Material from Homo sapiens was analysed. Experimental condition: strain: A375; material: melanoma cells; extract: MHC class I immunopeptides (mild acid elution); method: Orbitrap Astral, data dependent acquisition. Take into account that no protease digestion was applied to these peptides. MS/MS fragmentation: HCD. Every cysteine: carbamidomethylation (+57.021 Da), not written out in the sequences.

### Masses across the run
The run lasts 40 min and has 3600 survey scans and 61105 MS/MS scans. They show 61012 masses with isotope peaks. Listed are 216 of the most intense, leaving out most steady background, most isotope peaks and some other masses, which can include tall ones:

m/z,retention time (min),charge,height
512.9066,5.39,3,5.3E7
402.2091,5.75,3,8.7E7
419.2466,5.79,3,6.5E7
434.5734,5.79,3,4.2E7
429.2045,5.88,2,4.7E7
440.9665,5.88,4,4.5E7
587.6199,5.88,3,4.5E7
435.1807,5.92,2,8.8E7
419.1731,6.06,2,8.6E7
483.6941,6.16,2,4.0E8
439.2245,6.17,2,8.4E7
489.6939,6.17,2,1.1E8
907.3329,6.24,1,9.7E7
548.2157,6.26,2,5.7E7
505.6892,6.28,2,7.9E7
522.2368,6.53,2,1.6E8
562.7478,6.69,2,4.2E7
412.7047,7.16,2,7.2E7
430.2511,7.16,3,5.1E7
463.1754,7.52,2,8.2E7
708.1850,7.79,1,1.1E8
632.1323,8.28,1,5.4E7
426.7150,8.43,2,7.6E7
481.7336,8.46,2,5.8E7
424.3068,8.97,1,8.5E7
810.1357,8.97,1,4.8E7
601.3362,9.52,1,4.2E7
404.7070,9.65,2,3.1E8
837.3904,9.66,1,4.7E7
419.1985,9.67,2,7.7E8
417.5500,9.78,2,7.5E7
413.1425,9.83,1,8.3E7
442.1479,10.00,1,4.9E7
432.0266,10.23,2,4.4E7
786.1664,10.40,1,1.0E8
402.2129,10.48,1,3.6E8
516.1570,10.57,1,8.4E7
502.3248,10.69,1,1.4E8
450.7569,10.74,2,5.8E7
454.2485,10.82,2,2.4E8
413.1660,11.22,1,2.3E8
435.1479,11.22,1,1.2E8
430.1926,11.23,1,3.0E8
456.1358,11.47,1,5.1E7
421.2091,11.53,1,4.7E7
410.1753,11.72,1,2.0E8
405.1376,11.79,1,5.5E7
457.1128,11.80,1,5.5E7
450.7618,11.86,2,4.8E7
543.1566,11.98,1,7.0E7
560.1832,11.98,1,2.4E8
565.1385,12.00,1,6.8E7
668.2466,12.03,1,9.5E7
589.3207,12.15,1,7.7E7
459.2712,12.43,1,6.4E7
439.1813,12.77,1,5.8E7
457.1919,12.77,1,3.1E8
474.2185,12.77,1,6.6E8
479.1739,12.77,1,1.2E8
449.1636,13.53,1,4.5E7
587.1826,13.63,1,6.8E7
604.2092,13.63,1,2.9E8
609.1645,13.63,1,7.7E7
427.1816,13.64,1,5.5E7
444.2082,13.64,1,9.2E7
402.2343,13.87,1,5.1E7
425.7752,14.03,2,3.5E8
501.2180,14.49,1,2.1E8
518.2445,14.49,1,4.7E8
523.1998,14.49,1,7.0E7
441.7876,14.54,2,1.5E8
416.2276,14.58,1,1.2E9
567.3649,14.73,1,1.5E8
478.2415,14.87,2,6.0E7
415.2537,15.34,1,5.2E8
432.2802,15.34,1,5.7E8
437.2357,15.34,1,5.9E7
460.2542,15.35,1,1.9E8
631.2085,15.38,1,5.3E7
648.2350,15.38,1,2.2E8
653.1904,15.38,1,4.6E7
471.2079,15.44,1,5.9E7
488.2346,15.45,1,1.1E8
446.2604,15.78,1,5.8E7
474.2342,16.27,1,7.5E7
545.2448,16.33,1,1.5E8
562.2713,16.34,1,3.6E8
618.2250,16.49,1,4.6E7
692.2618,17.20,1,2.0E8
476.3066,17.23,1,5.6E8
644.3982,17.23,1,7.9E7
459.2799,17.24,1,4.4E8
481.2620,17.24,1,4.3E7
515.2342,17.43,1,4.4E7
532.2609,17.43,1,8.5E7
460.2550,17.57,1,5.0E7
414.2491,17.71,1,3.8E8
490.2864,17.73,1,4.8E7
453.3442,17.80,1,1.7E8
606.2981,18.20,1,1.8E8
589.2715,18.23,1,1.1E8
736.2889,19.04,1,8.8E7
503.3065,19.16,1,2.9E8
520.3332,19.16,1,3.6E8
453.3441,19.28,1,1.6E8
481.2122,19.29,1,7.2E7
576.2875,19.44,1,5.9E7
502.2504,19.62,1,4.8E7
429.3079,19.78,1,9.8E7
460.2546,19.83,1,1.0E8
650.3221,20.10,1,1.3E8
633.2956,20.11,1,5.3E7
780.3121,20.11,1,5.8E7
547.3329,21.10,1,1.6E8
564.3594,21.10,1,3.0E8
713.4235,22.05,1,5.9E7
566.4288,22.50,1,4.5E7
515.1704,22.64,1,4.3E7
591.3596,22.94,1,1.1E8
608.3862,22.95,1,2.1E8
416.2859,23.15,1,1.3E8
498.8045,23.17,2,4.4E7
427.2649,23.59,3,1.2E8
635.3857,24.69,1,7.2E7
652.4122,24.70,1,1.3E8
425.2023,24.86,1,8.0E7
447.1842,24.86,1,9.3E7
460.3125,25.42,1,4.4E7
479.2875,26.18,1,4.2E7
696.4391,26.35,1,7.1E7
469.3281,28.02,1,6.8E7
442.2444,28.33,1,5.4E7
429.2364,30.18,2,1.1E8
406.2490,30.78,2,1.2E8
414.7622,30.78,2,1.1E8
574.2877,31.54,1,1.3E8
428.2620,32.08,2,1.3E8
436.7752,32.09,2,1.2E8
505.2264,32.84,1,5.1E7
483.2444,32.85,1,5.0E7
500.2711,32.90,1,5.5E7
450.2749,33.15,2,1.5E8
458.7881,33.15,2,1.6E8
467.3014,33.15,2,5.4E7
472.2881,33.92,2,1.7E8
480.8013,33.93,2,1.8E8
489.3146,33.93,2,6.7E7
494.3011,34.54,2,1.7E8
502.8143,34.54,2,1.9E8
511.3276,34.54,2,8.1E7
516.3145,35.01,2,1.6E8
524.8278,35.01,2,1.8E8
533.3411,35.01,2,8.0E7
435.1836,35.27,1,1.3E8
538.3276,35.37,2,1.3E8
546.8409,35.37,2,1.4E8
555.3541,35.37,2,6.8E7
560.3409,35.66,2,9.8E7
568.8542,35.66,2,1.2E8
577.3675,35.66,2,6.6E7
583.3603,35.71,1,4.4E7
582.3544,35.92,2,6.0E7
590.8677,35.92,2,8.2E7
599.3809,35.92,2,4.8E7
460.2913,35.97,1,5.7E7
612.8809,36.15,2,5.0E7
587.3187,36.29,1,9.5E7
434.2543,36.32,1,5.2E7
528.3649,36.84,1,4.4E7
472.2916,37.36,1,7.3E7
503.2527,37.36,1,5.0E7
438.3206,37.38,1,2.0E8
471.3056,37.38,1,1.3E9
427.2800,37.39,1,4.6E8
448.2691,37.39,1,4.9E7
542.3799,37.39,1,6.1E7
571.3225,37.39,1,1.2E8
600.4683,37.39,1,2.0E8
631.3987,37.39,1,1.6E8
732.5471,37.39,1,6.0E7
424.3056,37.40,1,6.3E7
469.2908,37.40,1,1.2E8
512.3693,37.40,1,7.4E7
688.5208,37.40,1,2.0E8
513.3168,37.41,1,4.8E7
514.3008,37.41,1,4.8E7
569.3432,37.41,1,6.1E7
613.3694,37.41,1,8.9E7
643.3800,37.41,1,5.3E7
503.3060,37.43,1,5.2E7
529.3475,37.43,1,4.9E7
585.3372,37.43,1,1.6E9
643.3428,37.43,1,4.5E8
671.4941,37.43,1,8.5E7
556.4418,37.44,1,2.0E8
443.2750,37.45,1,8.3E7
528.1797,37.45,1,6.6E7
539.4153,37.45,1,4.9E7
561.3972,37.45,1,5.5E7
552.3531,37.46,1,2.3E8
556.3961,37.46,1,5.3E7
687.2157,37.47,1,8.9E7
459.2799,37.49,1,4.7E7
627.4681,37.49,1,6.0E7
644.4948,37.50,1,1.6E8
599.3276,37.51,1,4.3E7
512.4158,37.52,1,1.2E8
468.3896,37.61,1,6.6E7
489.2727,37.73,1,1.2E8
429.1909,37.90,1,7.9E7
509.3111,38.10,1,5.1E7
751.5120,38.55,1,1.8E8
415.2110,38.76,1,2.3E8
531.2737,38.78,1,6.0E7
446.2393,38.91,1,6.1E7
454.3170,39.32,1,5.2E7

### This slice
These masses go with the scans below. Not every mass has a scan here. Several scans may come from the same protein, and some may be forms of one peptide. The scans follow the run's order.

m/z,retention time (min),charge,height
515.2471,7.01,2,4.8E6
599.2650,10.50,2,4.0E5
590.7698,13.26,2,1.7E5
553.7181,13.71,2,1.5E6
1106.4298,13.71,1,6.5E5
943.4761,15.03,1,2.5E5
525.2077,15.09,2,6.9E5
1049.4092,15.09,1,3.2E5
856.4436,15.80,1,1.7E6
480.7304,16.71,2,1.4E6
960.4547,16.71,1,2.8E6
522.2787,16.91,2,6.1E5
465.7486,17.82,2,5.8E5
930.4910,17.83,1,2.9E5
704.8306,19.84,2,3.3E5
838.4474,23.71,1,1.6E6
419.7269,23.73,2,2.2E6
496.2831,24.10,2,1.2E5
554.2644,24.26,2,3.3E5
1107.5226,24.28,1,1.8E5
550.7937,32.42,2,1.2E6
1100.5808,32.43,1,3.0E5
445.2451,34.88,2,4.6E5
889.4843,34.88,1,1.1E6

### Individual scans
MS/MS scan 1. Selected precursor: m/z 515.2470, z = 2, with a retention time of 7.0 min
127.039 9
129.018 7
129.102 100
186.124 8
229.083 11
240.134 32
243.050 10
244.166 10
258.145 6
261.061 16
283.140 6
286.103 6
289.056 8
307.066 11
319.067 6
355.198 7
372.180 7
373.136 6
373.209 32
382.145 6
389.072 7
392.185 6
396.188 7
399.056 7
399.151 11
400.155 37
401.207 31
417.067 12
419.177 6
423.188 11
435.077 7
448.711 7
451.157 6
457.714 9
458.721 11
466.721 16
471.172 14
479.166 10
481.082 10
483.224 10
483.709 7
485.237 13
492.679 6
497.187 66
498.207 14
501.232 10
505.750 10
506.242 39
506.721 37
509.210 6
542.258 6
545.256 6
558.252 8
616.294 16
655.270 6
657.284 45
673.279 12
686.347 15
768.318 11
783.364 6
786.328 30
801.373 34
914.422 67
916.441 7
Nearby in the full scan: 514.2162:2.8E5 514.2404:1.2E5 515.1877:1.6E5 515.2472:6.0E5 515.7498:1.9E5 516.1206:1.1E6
Suggested sequence: (+42.01)-ADGKAGDEKP
P(correct): 99%
From: PEST proteolytic signal-containing nuclear protein (PCNP, Q8WW12)
Assigned peaks:
m/z 186.124: int(GK)
m/z 229.083: b2
m/z 240.134: int(EK-18)
m/z 244.166: y2
m/z 258.145: int(EK)
m/z 286.103: b3
m/z 355.198: y3-18
m/z 373.136: int(AGDE)
m/z 373.209: y3
m/z 396.188: b4-18
m/z 401.207: y8^2
m/z 448.711: b9-18^2
m/z 457.714: b9^2
m/z 458.721: y9^2
m/z 485.237: b5
m/z 506.242: precursor-18^2
m/z 542.258: b6
m/z 545.256: y5
m/z 616.294: y6
m/z 657.284: b7
m/z 768.318: b8-18
m/z 786.328: b8
m/z 914.422: b9
m/z 916.441: y9

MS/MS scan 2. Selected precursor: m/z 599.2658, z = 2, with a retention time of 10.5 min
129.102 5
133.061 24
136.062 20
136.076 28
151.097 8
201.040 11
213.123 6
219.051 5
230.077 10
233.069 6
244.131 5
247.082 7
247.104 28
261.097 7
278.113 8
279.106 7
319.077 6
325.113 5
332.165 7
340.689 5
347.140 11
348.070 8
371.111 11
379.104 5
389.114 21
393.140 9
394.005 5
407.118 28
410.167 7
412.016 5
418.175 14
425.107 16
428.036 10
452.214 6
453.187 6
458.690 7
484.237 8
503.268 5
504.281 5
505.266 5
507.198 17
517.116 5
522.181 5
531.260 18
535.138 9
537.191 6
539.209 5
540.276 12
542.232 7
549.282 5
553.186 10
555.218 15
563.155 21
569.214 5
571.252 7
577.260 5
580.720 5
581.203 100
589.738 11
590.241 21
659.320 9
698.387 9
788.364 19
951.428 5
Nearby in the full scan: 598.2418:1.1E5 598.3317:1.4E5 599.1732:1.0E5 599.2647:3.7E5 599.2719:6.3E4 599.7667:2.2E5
Suggested sequence: M(+15.99)AQALQEYNN
P(correct): 99%
From: Eukaryotic translation initiation factor 3 subunit H (EIF3H, O15372)
Assigned peaks:
m/z 133.061: y1
m/z 136.076: imm(Y)
m/z 230.077: y2-17
m/z 247.104: y2
m/z 347.140: b3
m/z 393.140: y3-17
m/z 410.167: y3
m/z 418.175: b4
m/z 503.268: a5
m/z 522.181: y4-17
m/z 531.260: b5
m/z 539.209: y4
m/z 659.320: b6
m/z 788.364: b7
m/z 951.428: b8

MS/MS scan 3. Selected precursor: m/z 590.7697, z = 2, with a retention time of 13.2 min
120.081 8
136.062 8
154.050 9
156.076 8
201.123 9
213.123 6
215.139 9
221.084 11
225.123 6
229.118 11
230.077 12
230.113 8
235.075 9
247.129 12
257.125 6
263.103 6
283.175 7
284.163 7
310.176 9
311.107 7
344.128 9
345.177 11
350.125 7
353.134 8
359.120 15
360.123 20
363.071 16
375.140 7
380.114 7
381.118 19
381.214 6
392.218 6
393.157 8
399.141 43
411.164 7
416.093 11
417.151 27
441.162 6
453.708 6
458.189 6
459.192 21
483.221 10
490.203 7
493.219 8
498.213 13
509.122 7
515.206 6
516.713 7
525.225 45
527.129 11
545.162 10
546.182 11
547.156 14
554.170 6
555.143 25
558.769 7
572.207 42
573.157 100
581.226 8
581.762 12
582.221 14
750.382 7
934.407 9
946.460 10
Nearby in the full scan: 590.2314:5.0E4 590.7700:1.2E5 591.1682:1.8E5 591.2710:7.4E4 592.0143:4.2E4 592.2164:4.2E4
Suggested sequence: MPDSGPLPETH
P(correct): 85%
From: Neurosecretory protein VGF (VGF, O15240)
Assigned peaks:
m/z 156.076: y1
m/z 257.125: y2
m/z 344.128: b3
m/z 483.221: y4
m/z 581.762: precursor-18^2
m/z 750.382: y7

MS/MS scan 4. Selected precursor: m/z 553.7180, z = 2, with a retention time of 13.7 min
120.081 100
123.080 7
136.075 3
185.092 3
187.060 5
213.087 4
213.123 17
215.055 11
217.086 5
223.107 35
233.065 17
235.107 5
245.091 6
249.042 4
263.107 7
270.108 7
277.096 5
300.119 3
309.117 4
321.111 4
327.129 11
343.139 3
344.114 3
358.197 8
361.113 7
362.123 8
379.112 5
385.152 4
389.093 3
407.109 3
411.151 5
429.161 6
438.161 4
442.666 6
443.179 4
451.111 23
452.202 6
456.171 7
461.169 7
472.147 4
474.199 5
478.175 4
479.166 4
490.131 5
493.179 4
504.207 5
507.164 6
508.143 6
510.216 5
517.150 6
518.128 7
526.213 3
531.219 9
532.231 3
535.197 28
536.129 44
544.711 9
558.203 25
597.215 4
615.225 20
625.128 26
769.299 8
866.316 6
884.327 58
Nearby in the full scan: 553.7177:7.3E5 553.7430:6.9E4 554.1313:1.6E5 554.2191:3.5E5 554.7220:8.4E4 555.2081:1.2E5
Suggested sequence: DPSEEGPGDFG
P(correct): 98%
From: DAP3-binding cell death enhancer 1 (DELE1, Q14154)
Assigned peaks:
m/z 120.081: imm(F)
m/z 185.092: a2
m/z 213.087: b2
m/z 217.086: int(SE)
m/z 223.107: y2
m/z 235.107: int(DF-28)
m/z 263.107: int(DF)
m/z 270.108: int(PGD)
m/z 300.119: b3
m/z 327.129: int(GPGD)
m/z 411.151: b4-18
m/z 429.161: b4
m/z 443.179: int(PSEE)
m/z 474.199: y5-18
m/z 531.219: y6-18
m/z 532.231: y6-18 M+1
m/z 544.711: precursor-18^2
m/z 558.203: b5
m/z 597.215: b6-18
m/z 615.225: b6
m/z 769.299: b8
m/z 866.316: b9-18
m/z 884.327: b9

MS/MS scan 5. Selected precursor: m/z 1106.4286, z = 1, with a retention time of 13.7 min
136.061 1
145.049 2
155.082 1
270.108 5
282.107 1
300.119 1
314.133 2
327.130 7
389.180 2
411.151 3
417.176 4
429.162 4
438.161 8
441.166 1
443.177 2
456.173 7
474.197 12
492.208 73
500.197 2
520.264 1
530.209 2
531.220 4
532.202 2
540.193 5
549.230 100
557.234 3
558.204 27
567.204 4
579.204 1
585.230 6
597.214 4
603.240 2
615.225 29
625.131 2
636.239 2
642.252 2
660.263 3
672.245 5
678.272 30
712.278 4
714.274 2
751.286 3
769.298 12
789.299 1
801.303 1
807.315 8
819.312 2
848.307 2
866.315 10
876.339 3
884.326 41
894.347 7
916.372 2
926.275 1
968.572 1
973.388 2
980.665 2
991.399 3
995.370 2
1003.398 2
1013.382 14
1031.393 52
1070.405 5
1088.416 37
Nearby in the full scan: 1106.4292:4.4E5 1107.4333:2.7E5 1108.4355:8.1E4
Same neutral mass as scan 4, at another charge and at about the same time. Shared peaks include that scan's b3, b4, b5, b6, b8 and b9.
Suggested sequence: DPSEEGPGDFG
P(correct): 99%
From: DAP3-binding cell death enhancer 1 (DELE1, Q14154)
Assigned peaks:
m/z 155.082: int(GP)
m/z 270.108: int(PGD)
m/z 300.119: b3
m/z 314.133: int(PSE)
m/z 327.130: int(GPGD)
m/z 417.176: int(PGDF)
m/z 429.162: b4
m/z 443.177: int(PSEE)
m/z 474.197: y5-18
m/z 492.208: y5
m/z 500.197: int(PSEEG)
m/z 530.209: a5
m/z 531.220: y6-18
m/z 540.193: b5-18
m/z 549.230: y6
m/z 558.204: b5
m/z 597.214: b6-18
m/z 615.225: b6
m/z 660.263: y7-18
m/z 678.272: y7
m/z 712.278: b7
m/z 751.286: b8-18
m/z 769.298: b8
m/z 789.299: y8-18
m/z 807.315: y8
m/z 866.315: b9-18
m/z 876.339: y9-18
m/z 884.326: b9
m/z 894.347: y9
m/z 973.388: y10-18
m/z 991.399: y10
m/z 1003.398: a10
m/z 1013.382: b10-18
m/z 1031.393: b10
m/z 1088.416: precursor-18

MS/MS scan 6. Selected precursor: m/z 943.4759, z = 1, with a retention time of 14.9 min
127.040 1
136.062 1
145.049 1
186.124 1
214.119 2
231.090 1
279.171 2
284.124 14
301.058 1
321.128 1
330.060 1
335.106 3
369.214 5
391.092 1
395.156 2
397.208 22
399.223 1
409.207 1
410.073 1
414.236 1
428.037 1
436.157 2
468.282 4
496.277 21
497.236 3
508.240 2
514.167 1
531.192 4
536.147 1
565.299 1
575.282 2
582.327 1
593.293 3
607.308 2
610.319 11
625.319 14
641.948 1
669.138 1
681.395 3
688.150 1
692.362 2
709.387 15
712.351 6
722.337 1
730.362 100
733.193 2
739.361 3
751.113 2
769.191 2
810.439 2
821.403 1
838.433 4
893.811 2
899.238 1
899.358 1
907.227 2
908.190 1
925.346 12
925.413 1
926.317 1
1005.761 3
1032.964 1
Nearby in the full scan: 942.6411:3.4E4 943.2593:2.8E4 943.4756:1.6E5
Suggested sequence: NVPGEIVES
P(correct): 95%
From: Beta-casein (CSN2, P02666, Bos taurus), a common contaminant
Assigned peaks:
m/z 186.124: a2
m/z 214.119: b2
m/z 284.124: int(PGE)
m/z 397.208: int(PGEI)
m/z 399.223: int(GEIV)
m/z 496.277: int(PGEIV)
m/z 497.236: b5
m/z 582.327: a6
m/z 593.293: b6-17
m/z 610.319: b6
m/z 625.319: int(PGEIVE)
m/z 681.395: a7
m/z 692.362: b7-17
m/z 709.387: b7
m/z 712.351: y7-18
m/z 730.362: y7
m/z 810.439: a8
m/z 821.403: b8-17
m/z 838.433: b8

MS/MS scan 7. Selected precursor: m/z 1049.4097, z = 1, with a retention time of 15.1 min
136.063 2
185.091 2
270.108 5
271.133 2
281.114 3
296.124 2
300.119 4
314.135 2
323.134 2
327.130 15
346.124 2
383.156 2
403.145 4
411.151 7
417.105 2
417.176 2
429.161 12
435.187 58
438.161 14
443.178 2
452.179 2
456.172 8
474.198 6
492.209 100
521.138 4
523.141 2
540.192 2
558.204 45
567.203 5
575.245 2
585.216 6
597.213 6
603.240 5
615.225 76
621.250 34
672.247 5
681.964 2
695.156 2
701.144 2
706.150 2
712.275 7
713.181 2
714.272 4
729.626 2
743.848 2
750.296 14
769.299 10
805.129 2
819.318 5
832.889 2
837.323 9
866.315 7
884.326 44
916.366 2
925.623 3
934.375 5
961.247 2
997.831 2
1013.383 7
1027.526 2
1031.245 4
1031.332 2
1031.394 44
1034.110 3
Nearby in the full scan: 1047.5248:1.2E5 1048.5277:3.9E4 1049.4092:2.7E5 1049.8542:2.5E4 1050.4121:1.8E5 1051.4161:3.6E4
Relative to scan 5, the neutral mass is about 57.02 Da lighter. Shared peaks include that scan's b3, b4, b5, b6, b7, b8 and b9. Shifted by that mass: scan 5's y5 to 435.187 (y4 here), y6 to 492.209 (y5 here), y7 to 621.250 (y6 here), y8 to 750.296 (y7 here), y9 to 837.323 (y8 here).
Suggested sequence: DPSEEGPGDF
P(correct): 99%
From: DAP3-binding cell death enhancer 1 (DELE1, Q14154)
Assigned peaks:
m/z 185.091: a2
m/z 270.108: int(PGD)
m/z 281.114: y2
m/z 296.124: int(PSE-18)
m/z 300.119: b3
m/z 314.135: int(PSE)
m/z 327.130: int(GPGD)
m/z 346.124: int(SEE)
m/z 403.145: int(SEEG)
m/z 417.176: y4-18
m/z 429.161: b4
m/z 435.187: y4
m/z 443.178: int(PSEE)
m/z 474.198: y5-18
m/z 492.209: y5
m/z 540.192: b5-18
m/z 558.204: b5
m/z 597.213: b6-18
m/z 603.240: y6-18
m/z 615.225: b6
m/z 621.250: y6
m/z 712.275: b7
m/z 750.296: y7
m/z 769.299: b8
m/z 819.318: y8-18
m/z 837.323: y8
m/z 866.315: b9-18
m/z 884.326: b9
m/z 916.366: y9-18
m/z 934.375: y9
m/z 1031.394: precursor-18

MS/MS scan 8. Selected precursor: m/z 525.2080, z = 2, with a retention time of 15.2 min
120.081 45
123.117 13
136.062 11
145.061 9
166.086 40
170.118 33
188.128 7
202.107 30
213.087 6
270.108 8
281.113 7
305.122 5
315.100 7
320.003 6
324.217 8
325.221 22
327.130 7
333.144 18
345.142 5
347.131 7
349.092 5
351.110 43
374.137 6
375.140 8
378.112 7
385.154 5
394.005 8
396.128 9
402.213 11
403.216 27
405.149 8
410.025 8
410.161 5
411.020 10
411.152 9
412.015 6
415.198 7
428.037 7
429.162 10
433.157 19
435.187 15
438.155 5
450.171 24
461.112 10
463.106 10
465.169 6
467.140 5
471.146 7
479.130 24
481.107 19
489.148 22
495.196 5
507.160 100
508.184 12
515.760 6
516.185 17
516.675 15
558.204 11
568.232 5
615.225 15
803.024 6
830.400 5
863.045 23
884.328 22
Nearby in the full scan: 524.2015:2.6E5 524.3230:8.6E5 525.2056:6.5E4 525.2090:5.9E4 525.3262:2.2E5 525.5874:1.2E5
Same neutral mass as scan 7, in a different charge state and at about the same time. Recurring here: that scan's b4, b5, b6, b9, y2 and y4.
Suggested sequence: DPSEEGPGDF
P(correct): 99%
From: DAP3-binding cell death enhancer 1 (DELE1, Q14154)
Assigned peaks:
m/z 120.081: imm(F)
m/z 166.086: y1
m/z 213.087: b2
m/z 270.108: int(PGD)
m/z 281.113: y2
m/z 327.130: int(GPGD)
m/z 411.152: b4-18
m/z 429.162: b4
m/z 435.187: y4
m/z 558.204: b5
m/z 615.225: b6
m/z 884.328: b9

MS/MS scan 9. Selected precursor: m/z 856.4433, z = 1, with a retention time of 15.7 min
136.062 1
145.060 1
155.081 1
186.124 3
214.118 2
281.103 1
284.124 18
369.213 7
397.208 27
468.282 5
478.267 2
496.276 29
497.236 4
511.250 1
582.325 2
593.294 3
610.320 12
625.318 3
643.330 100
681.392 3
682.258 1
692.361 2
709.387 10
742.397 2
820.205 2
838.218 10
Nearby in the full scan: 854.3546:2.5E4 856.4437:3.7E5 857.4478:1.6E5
Against scan 6, this peptide measures about 87.03 Da lighter. The peaks in common include scan 6's b2, b5, b6 and b7. Moved by the same mass: scan 6's y7 to 643.330 (y6 here).
Suggested sequence: NVPGEIVE
P(correct): 99%
From: Beta-casein (CSN2, P02666, Bos taurus), a common contaminant
Assigned peaks:
m/z 155.081: int(PG)
m/z 186.124: a2
m/z 214.118: b2
m/z 284.124: int(PGE)
m/z 397.208: int(PGEI)
m/z 496.276: int(PGEIV)
m/z 497.236: b5
m/z 582.325: a6
m/z 593.294: b6-17
m/z 610.320: b6
m/z 625.318: y6-18
m/z 643.330: y6
m/z 681.392: a7
m/z 692.361: b7-17
m/z 709.387: b7
m/z 742.397: y7

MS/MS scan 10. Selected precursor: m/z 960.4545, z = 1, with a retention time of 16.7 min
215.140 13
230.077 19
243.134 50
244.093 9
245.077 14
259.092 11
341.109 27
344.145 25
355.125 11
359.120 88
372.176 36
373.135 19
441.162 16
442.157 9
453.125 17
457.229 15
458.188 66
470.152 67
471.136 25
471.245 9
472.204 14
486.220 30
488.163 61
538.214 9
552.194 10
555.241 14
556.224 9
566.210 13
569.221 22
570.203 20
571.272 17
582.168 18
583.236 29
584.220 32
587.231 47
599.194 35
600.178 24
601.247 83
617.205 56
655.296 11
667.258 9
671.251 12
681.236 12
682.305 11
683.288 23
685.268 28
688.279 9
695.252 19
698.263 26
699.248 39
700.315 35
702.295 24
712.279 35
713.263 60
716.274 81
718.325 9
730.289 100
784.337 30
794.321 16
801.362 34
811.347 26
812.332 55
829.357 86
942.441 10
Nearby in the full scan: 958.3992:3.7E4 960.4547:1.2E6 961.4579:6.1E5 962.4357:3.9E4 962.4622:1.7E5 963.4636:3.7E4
Suggested sequence: IEENDEVL
P(correct): 99%
From: Small ribosomal subunit protein uS12 (RPS23, P62266)
Assigned peaks:
m/z 215.140: a2
m/z 243.134: b2
m/z 341.109: int(END-18)
m/z 344.145: int(DEV)
m/z 355.125: int(EEN-18)
m/z 359.120: int(END)
m/z 372.176: b3
m/z 373.135: int(EEN)
m/z 457.229: y4-18
m/z 458.188: int(NDEV)
m/z 486.220: b4
m/z 488.163: int(EEND)
m/z 571.272: y5-18
m/z 583.236: b5-18
m/z 584.220: b5-17
m/z 601.247: b5
m/z 700.315: y6-18
m/z 702.295: a6
m/z 712.279: b6-18
m/z 713.263: b6-17
m/z 718.325: y6
m/z 730.289: b6
m/z 801.362: a7
m/z 811.347: b7-18
m/z 812.332: b7-17
m/z 829.357: b7
m/z 942.441: precursor-18

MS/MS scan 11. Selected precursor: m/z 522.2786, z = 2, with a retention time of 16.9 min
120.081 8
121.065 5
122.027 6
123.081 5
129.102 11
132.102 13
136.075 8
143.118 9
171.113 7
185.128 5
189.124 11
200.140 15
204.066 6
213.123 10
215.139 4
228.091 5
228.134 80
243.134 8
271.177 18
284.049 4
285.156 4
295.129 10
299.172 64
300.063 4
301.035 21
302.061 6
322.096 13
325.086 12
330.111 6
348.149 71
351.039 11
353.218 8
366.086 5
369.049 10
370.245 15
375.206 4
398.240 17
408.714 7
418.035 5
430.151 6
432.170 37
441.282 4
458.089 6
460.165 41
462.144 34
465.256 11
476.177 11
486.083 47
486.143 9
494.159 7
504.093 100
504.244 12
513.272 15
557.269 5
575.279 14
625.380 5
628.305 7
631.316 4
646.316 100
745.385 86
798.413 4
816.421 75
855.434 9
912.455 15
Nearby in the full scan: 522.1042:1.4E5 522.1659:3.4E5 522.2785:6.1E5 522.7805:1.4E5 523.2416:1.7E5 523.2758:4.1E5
Suggested sequence: GGLAVARDDGL
P(correct): 99%
From: Transgelin-2 (TAGLN2, P37802)
Assigned peaks:
m/z 132.102: y1
m/z 171.113: y2-18
m/z 185.128: int(LA)
m/z 189.124: y2
m/z 200.140: a3
m/z 228.134: b3
m/z 271.177: a4
m/z 299.172: b4
m/z 370.245: a5
m/z 398.240: b5
m/z 408.714: y8^2
m/z 465.256: y9^2
m/z 513.272: precursor-18^2
m/z 557.269: y5-18
m/z 575.279: y5
m/z 625.380: b7
m/z 628.305: y6-18
m/z 646.316: y6
m/z 745.385: y7
m/z 798.413: y8-18
m/z 816.421: y8
m/z 855.434: b9
m/z 912.455: b10

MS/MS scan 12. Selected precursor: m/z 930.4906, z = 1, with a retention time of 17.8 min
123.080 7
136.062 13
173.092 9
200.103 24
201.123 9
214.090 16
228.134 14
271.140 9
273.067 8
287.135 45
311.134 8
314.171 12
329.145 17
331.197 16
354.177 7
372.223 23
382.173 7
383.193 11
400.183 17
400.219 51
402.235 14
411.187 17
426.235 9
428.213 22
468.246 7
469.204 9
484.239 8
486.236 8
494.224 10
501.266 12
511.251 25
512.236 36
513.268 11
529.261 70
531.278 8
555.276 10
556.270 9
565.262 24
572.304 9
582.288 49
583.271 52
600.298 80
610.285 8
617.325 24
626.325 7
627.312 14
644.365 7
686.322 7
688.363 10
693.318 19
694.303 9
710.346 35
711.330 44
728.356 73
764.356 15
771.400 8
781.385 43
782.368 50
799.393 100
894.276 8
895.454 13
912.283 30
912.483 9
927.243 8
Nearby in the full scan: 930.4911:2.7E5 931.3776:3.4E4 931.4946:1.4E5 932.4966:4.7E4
Suggested sequence: TANLEAQAL
P(correct): 95%
From: Galectin-3-binding protein (LGALS3BP, Q08380)
Assigned peaks:
m/z 173.092: b2
m/z 200.103: int(AQ)
m/z 228.134: int(NL)
m/z 271.140: int(AQA)
m/z 287.135: b3
m/z 311.134: int(EAQ-18)
m/z 314.171: int(LEA)
m/z 329.145: int(EAQ)
m/z 331.197: y3
m/z 372.223: a4
m/z 383.193: b4-17
m/z 400.183: int(EAQA)
m/z 400.219: b4
m/z 402.235: y4
m/z 428.213: int(ANLE)
m/z 501.266: a5
m/z 511.251: b5-18
m/z 512.236: b5-17
m/z 513.268: y5-18
m/z 529.261: b5
m/z 531.278: y5
m/z 572.304: a6
m/z 582.288: b6-18
m/z 583.271: b6-17
m/z 600.298: b6
m/z 644.365: y6
m/z 710.346: b7-18
m/z 711.330: b7-17
m/z 728.356: b7
m/z 771.400: a8
m/z 781.385: b8-18
m/z 782.368: b8-17
m/z 799.393: b8
m/z 912.483: precursor-18

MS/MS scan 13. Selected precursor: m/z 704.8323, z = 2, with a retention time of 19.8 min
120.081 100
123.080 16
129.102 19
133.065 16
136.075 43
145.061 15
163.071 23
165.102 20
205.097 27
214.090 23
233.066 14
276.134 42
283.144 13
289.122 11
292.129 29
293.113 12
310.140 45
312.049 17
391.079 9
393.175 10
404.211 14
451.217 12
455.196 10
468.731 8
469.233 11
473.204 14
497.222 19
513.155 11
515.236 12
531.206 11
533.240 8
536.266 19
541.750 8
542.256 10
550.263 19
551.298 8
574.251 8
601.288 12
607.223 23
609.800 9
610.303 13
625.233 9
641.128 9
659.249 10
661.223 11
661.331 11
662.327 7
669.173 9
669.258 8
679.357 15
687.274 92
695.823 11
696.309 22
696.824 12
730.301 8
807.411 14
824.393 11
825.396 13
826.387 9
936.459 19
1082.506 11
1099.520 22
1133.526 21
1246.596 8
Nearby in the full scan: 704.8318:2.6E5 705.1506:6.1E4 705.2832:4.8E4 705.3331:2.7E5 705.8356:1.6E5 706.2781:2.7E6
Suggested sequence: FQKFQQEYFGS
P(correct): 99%
From: Active regulator of SIRT1 (RPS19BP1, Q86WX3)
Assigned peaks:
m/z 120.081: imm(F)
m/z 136.075: imm(Y)
m/z 145.061: y2-18
m/z 163.071: y2
m/z 205.097: int(FG)
m/z 276.134: b2
m/z 292.129: y3-18
m/z 293.113: int(EY)
m/z 310.140: y3
m/z 404.211: b6^2
m/z 455.196: y4-18
m/z 468.731: b7^2
m/z 473.204: y4
m/z 533.240: int(FQQE)
m/z 541.750: b8-17^2
m/z 542.256: b8-17^2 M+1
m/z 550.263: b8^2
m/z 551.298: b4
m/z 662.327: b5-17
m/z 679.357: b5
m/z 695.823: precursor-18^2
m/z 730.301: y6
m/z 807.411: b6
m/z 936.459: b7
m/z 1099.520: b8
m/z 1133.526: y9
m/z 1246.596: b9

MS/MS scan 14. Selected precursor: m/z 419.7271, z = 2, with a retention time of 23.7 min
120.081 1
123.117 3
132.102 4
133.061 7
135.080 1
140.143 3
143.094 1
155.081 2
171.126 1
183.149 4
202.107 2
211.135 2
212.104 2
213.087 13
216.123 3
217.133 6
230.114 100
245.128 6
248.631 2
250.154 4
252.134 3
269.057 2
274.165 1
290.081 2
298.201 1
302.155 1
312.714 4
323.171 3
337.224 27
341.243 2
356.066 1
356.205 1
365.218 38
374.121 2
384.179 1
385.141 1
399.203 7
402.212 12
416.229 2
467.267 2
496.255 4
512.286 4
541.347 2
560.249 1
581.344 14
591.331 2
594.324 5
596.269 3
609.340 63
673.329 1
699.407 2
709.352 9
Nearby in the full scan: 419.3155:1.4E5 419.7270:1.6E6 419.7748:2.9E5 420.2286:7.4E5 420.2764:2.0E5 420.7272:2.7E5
Suggested sequence: PFPGPIPN
P(correct): 99%
From: Beta-casein (CSN2, P02666, Bos taurus), a common contaminant
Assigned peaks:
m/z 120.081: imm(F)
m/z 133.061: y1
m/z 155.081: int(PG)
m/z 212.104: y2-18
m/z 213.087: y2-17
m/z 217.133: a2
m/z 230.114: y2
m/z 245.128: b2
m/z 252.134: int(PGP)
m/z 302.155: int(FPG)
m/z 365.218: int(PGPI)
m/z 399.203: b4
m/z 496.255: b5
m/z 581.344: a6
m/z 591.331: b6-18
m/z 594.324: y6
m/z 609.340: b6

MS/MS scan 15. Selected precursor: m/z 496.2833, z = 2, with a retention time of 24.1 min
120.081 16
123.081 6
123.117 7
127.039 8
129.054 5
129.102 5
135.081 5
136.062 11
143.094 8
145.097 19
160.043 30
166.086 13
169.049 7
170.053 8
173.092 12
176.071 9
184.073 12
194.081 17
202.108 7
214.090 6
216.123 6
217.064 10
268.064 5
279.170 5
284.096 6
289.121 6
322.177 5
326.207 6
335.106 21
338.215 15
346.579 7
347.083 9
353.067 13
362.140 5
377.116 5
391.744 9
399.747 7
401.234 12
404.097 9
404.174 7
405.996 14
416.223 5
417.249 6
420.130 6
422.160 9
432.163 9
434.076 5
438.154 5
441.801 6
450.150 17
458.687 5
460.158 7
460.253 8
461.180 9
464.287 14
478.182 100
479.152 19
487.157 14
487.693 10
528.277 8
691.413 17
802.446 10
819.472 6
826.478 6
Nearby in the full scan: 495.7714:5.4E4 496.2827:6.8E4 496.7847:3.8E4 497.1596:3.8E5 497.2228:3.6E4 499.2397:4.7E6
Suggested sequence: TAQNLGKLF
P(correct): 99%
From: Eukaryotic translation initiation factor 3 subunit H (EIF3H, O15372)
Assigned peaks:
m/z 120.081: imm(F)
m/z 145.097: a2
m/z 166.086: y1
m/z 173.092: b2
m/z 279.170: y2
m/z 464.287: y4
m/z 528.277: b5
m/z 691.413: y6
m/z 802.446: y7-17
m/z 819.472: y7
m/z 826.478: b8

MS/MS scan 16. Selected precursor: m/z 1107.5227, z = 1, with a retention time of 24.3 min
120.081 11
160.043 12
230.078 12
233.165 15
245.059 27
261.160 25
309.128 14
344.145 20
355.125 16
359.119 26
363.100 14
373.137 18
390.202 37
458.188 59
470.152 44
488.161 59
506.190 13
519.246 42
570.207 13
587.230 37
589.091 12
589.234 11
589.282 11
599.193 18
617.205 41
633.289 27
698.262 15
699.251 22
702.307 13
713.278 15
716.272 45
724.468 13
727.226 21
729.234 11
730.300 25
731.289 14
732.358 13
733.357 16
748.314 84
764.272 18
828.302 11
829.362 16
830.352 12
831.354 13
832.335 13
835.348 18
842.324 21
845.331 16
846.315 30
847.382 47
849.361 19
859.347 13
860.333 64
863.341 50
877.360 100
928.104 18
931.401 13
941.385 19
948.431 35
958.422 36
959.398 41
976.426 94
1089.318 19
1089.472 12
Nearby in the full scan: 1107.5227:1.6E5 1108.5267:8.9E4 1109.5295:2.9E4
Compared with scan 10, this peptide measures about 147.07 Da heavier. Moved by the same mass: that scan's b2 to 390.202 (b3 here), b3 to 519.246 (b4 here), b4 to 633.289 (b5 here), b5 to 748.314 (b6 here), b6 to 877.360 (b7 here).
Suggested sequence: FIEENDEVL
P(correct): 99%
From: Small ribosomal subunit protein uS12 (RPS23, P62266)
Assigned peaks:
m/z 120.081: imm(F)
m/z 230.078: int(ND)
m/z 233.165: a2
m/z 261.160: b2
m/z 344.145: int(DEV)
m/z 355.125: int(EEN-18)
m/z 359.119: int(END)
m/z 373.137: int(EEN)
m/z 390.202: b3
m/z 458.188: int(NDEV)
m/z 488.161: int(EEND)
m/z 519.246: b4
m/z 589.282: y5
m/z 633.289: b5
m/z 730.300: b6-18
m/z 731.289: b6-17
m/z 748.314: b6
m/z 829.362: y7-18
m/z 830.352: y7-18 M+1
m/z 831.354: y7-18 M+2
m/z 849.361: a7
m/z 859.347: b7-18
m/z 860.333: b7-17
m/z 877.360: b7
m/z 948.431: a8
m/z 958.422: b8-18
m/z 959.398: b8-17
m/z 976.426: b8

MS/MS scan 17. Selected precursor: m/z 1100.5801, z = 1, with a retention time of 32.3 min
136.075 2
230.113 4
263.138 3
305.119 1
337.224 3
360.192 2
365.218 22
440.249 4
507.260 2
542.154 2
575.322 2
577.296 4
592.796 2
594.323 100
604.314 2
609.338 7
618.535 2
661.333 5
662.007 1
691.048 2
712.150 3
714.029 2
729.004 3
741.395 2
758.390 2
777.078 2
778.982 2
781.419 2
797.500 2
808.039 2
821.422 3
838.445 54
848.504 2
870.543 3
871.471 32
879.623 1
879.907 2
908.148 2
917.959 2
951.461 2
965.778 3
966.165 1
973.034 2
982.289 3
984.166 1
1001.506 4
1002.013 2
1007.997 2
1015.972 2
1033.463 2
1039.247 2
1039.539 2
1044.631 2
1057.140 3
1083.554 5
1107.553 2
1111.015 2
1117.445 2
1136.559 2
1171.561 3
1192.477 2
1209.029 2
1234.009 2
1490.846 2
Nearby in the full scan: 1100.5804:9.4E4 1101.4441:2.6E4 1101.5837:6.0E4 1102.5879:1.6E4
Compared with scan 14, the neutral mass is about 262.13 Da heavier. The peaks in common include that scan's y2 and y6. Moved by the same mass: scan 14's b2 to 507.260 (b4 here), b4 to 661.333 (b6 here), b5 to 758.390 (b7 here), b6 to 871.471 (b8 here).
Suggested sequence: VYPFPGPIPN
P(correct): 99%
From: Beta-casein (CSN2, P02666, Bos taurus), a common contaminant
Assigned peaks:
m/z 136.075: imm(Y)
m/z 230.113: y2
m/z 263.138: b2
m/z 360.192: b3
m/z 365.218: int(PGPI)
m/z 440.249: y4
m/z 507.260: b4
m/z 577.296: y6-17
m/z 594.323: y6
m/z 604.314: b5
m/z 609.338: int(PFPGPI)
m/z 661.333: b6
m/z 741.395: y7
m/z 758.390: b7
m/z 821.422: y8-17
m/z 838.445: y8
m/z 871.471: b8
m/z 1001.506: y9
m/z 1083.554: precursor-17

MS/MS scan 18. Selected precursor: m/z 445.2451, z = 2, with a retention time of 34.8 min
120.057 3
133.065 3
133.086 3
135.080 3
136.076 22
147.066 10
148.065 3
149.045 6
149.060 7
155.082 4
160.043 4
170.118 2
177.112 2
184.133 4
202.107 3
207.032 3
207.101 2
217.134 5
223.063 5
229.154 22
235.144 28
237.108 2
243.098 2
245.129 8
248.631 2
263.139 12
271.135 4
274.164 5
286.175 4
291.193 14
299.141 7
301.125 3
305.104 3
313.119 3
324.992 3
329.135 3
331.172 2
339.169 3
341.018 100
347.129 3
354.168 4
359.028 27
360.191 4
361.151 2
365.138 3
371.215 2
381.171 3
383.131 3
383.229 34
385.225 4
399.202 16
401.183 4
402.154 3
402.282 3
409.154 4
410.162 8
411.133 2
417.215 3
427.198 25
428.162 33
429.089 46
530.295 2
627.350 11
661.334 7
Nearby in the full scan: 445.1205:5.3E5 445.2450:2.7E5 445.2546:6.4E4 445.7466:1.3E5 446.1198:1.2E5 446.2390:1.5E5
Against scan 17, this peptide measures about 211.10 Da lighter. Recurring here: scan 17's b2, b3 and b6. Moved by the same mass: scan 17's y4 to 229.154 (y2 here), y6 to 383.229 (y4 here), y7 to 530.295 (y5 here), y8 to 627.350 (y6 here).
Suggested sequence: VYPFPGPI
P(correct): 99%
From: Beta-casein (CSN2, P02666, Bos taurus), a common contaminant
Assigned peaks:
m/z 136.076: imm(Y)
m/z 229.154: y2
m/z 235.144: a2
m/z 245.129: b2-18
m/z 263.139: b2
m/z 286.175: y3
m/z 360.191: b3
m/z 383.229: y4
m/z 399.202: int(PFPG)
m/z 530.295: y5
m/z 627.350: y6
m/z 661.334: b6

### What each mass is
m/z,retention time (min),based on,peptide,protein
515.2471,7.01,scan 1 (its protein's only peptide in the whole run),(+42.01)-ADGKAGDEKP,PCNP (rests on one peptide)
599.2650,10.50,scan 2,M(+15.99)AQALQEYNN,EIF3H
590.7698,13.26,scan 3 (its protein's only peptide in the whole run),MPDSGPLPETH,VGF (rests on one peptide)
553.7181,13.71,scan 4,DPSEEGPGDFG,DELE1
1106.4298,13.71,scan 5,DPSEEGPGDFG,DELE1
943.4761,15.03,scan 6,NVPGEIVES,"CSN2 of Bos taurus, a contaminant"
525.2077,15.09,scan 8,DPSEEGPGDF,DELE1
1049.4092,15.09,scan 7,DPSEEGPGDF,DELE1
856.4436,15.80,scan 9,NVPGEIVE,"CSN2 of Bos taurus, a contaminant"
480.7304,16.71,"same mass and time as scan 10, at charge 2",IEENDEVL,RPS23
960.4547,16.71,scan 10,IEENDEVL,RPS23
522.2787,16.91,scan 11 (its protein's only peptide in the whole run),GGLAVARDDGL,TAGLN2 (rests on one peptide)
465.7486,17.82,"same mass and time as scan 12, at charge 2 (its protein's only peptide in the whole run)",TANLEAQAL,LGALS3BP (rests on one peptide)
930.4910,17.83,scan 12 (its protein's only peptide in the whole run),TANLEAQAL,LGALS3BP (rests on one peptide)
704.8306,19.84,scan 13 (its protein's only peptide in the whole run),FQKFQQEYFGS,RPS19BP1 (rests on one peptide)
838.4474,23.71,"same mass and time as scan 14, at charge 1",PFPGPIPN,"CSN2 of Bos taurus, a contaminant"
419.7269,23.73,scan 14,PFPGPIPN,"CSN2 of Bos taurus, a contaminant"
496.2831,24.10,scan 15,TAQNLGKLF,EIF3H
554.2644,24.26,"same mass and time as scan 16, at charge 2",FIEENDEVL,RPS23
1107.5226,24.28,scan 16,FIEENDEVL,RPS23
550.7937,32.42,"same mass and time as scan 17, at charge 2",VYPFPGPIPN,"CSN2 of Bos taurus, a contaminant"
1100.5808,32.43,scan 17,VYPFPGPIPN,"CSN2 of Bos taurus, a contaminant"
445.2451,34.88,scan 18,VYPFPGPI,"CSN2 of Bos taurus, a contaminant"
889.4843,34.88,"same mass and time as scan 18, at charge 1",VYPFPGPI,"CSN2 of Bos taurus, a contaminant"

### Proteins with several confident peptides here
- Scans 2 and 15: 2 peptides of Eukaryotic translation initiation factor 3 subunit H (EIF3H, O15372). These scans cover residues 334-352 of its 352 residues.
- Scans 4, 5, 7 and 8: 2 peptides of DAP3-binding cell death enhancer 1 (DELE1, Q14154). These scans cover residues 186-196 of its 515 residues.
- Scans 6, 9, 14, 17 and 18: 5 peptides of Beta-casein (CSN2, P02666, Bos taurus), a common contaminant. These scans cover residues 22-30 and 74-83 of its 224 residues.
- Scans 10 and 16: 2 peptides of Small ribosomal subunit protein uS12 (RPS23, P62266). These scans cover residues 93-101 of its 143 residues.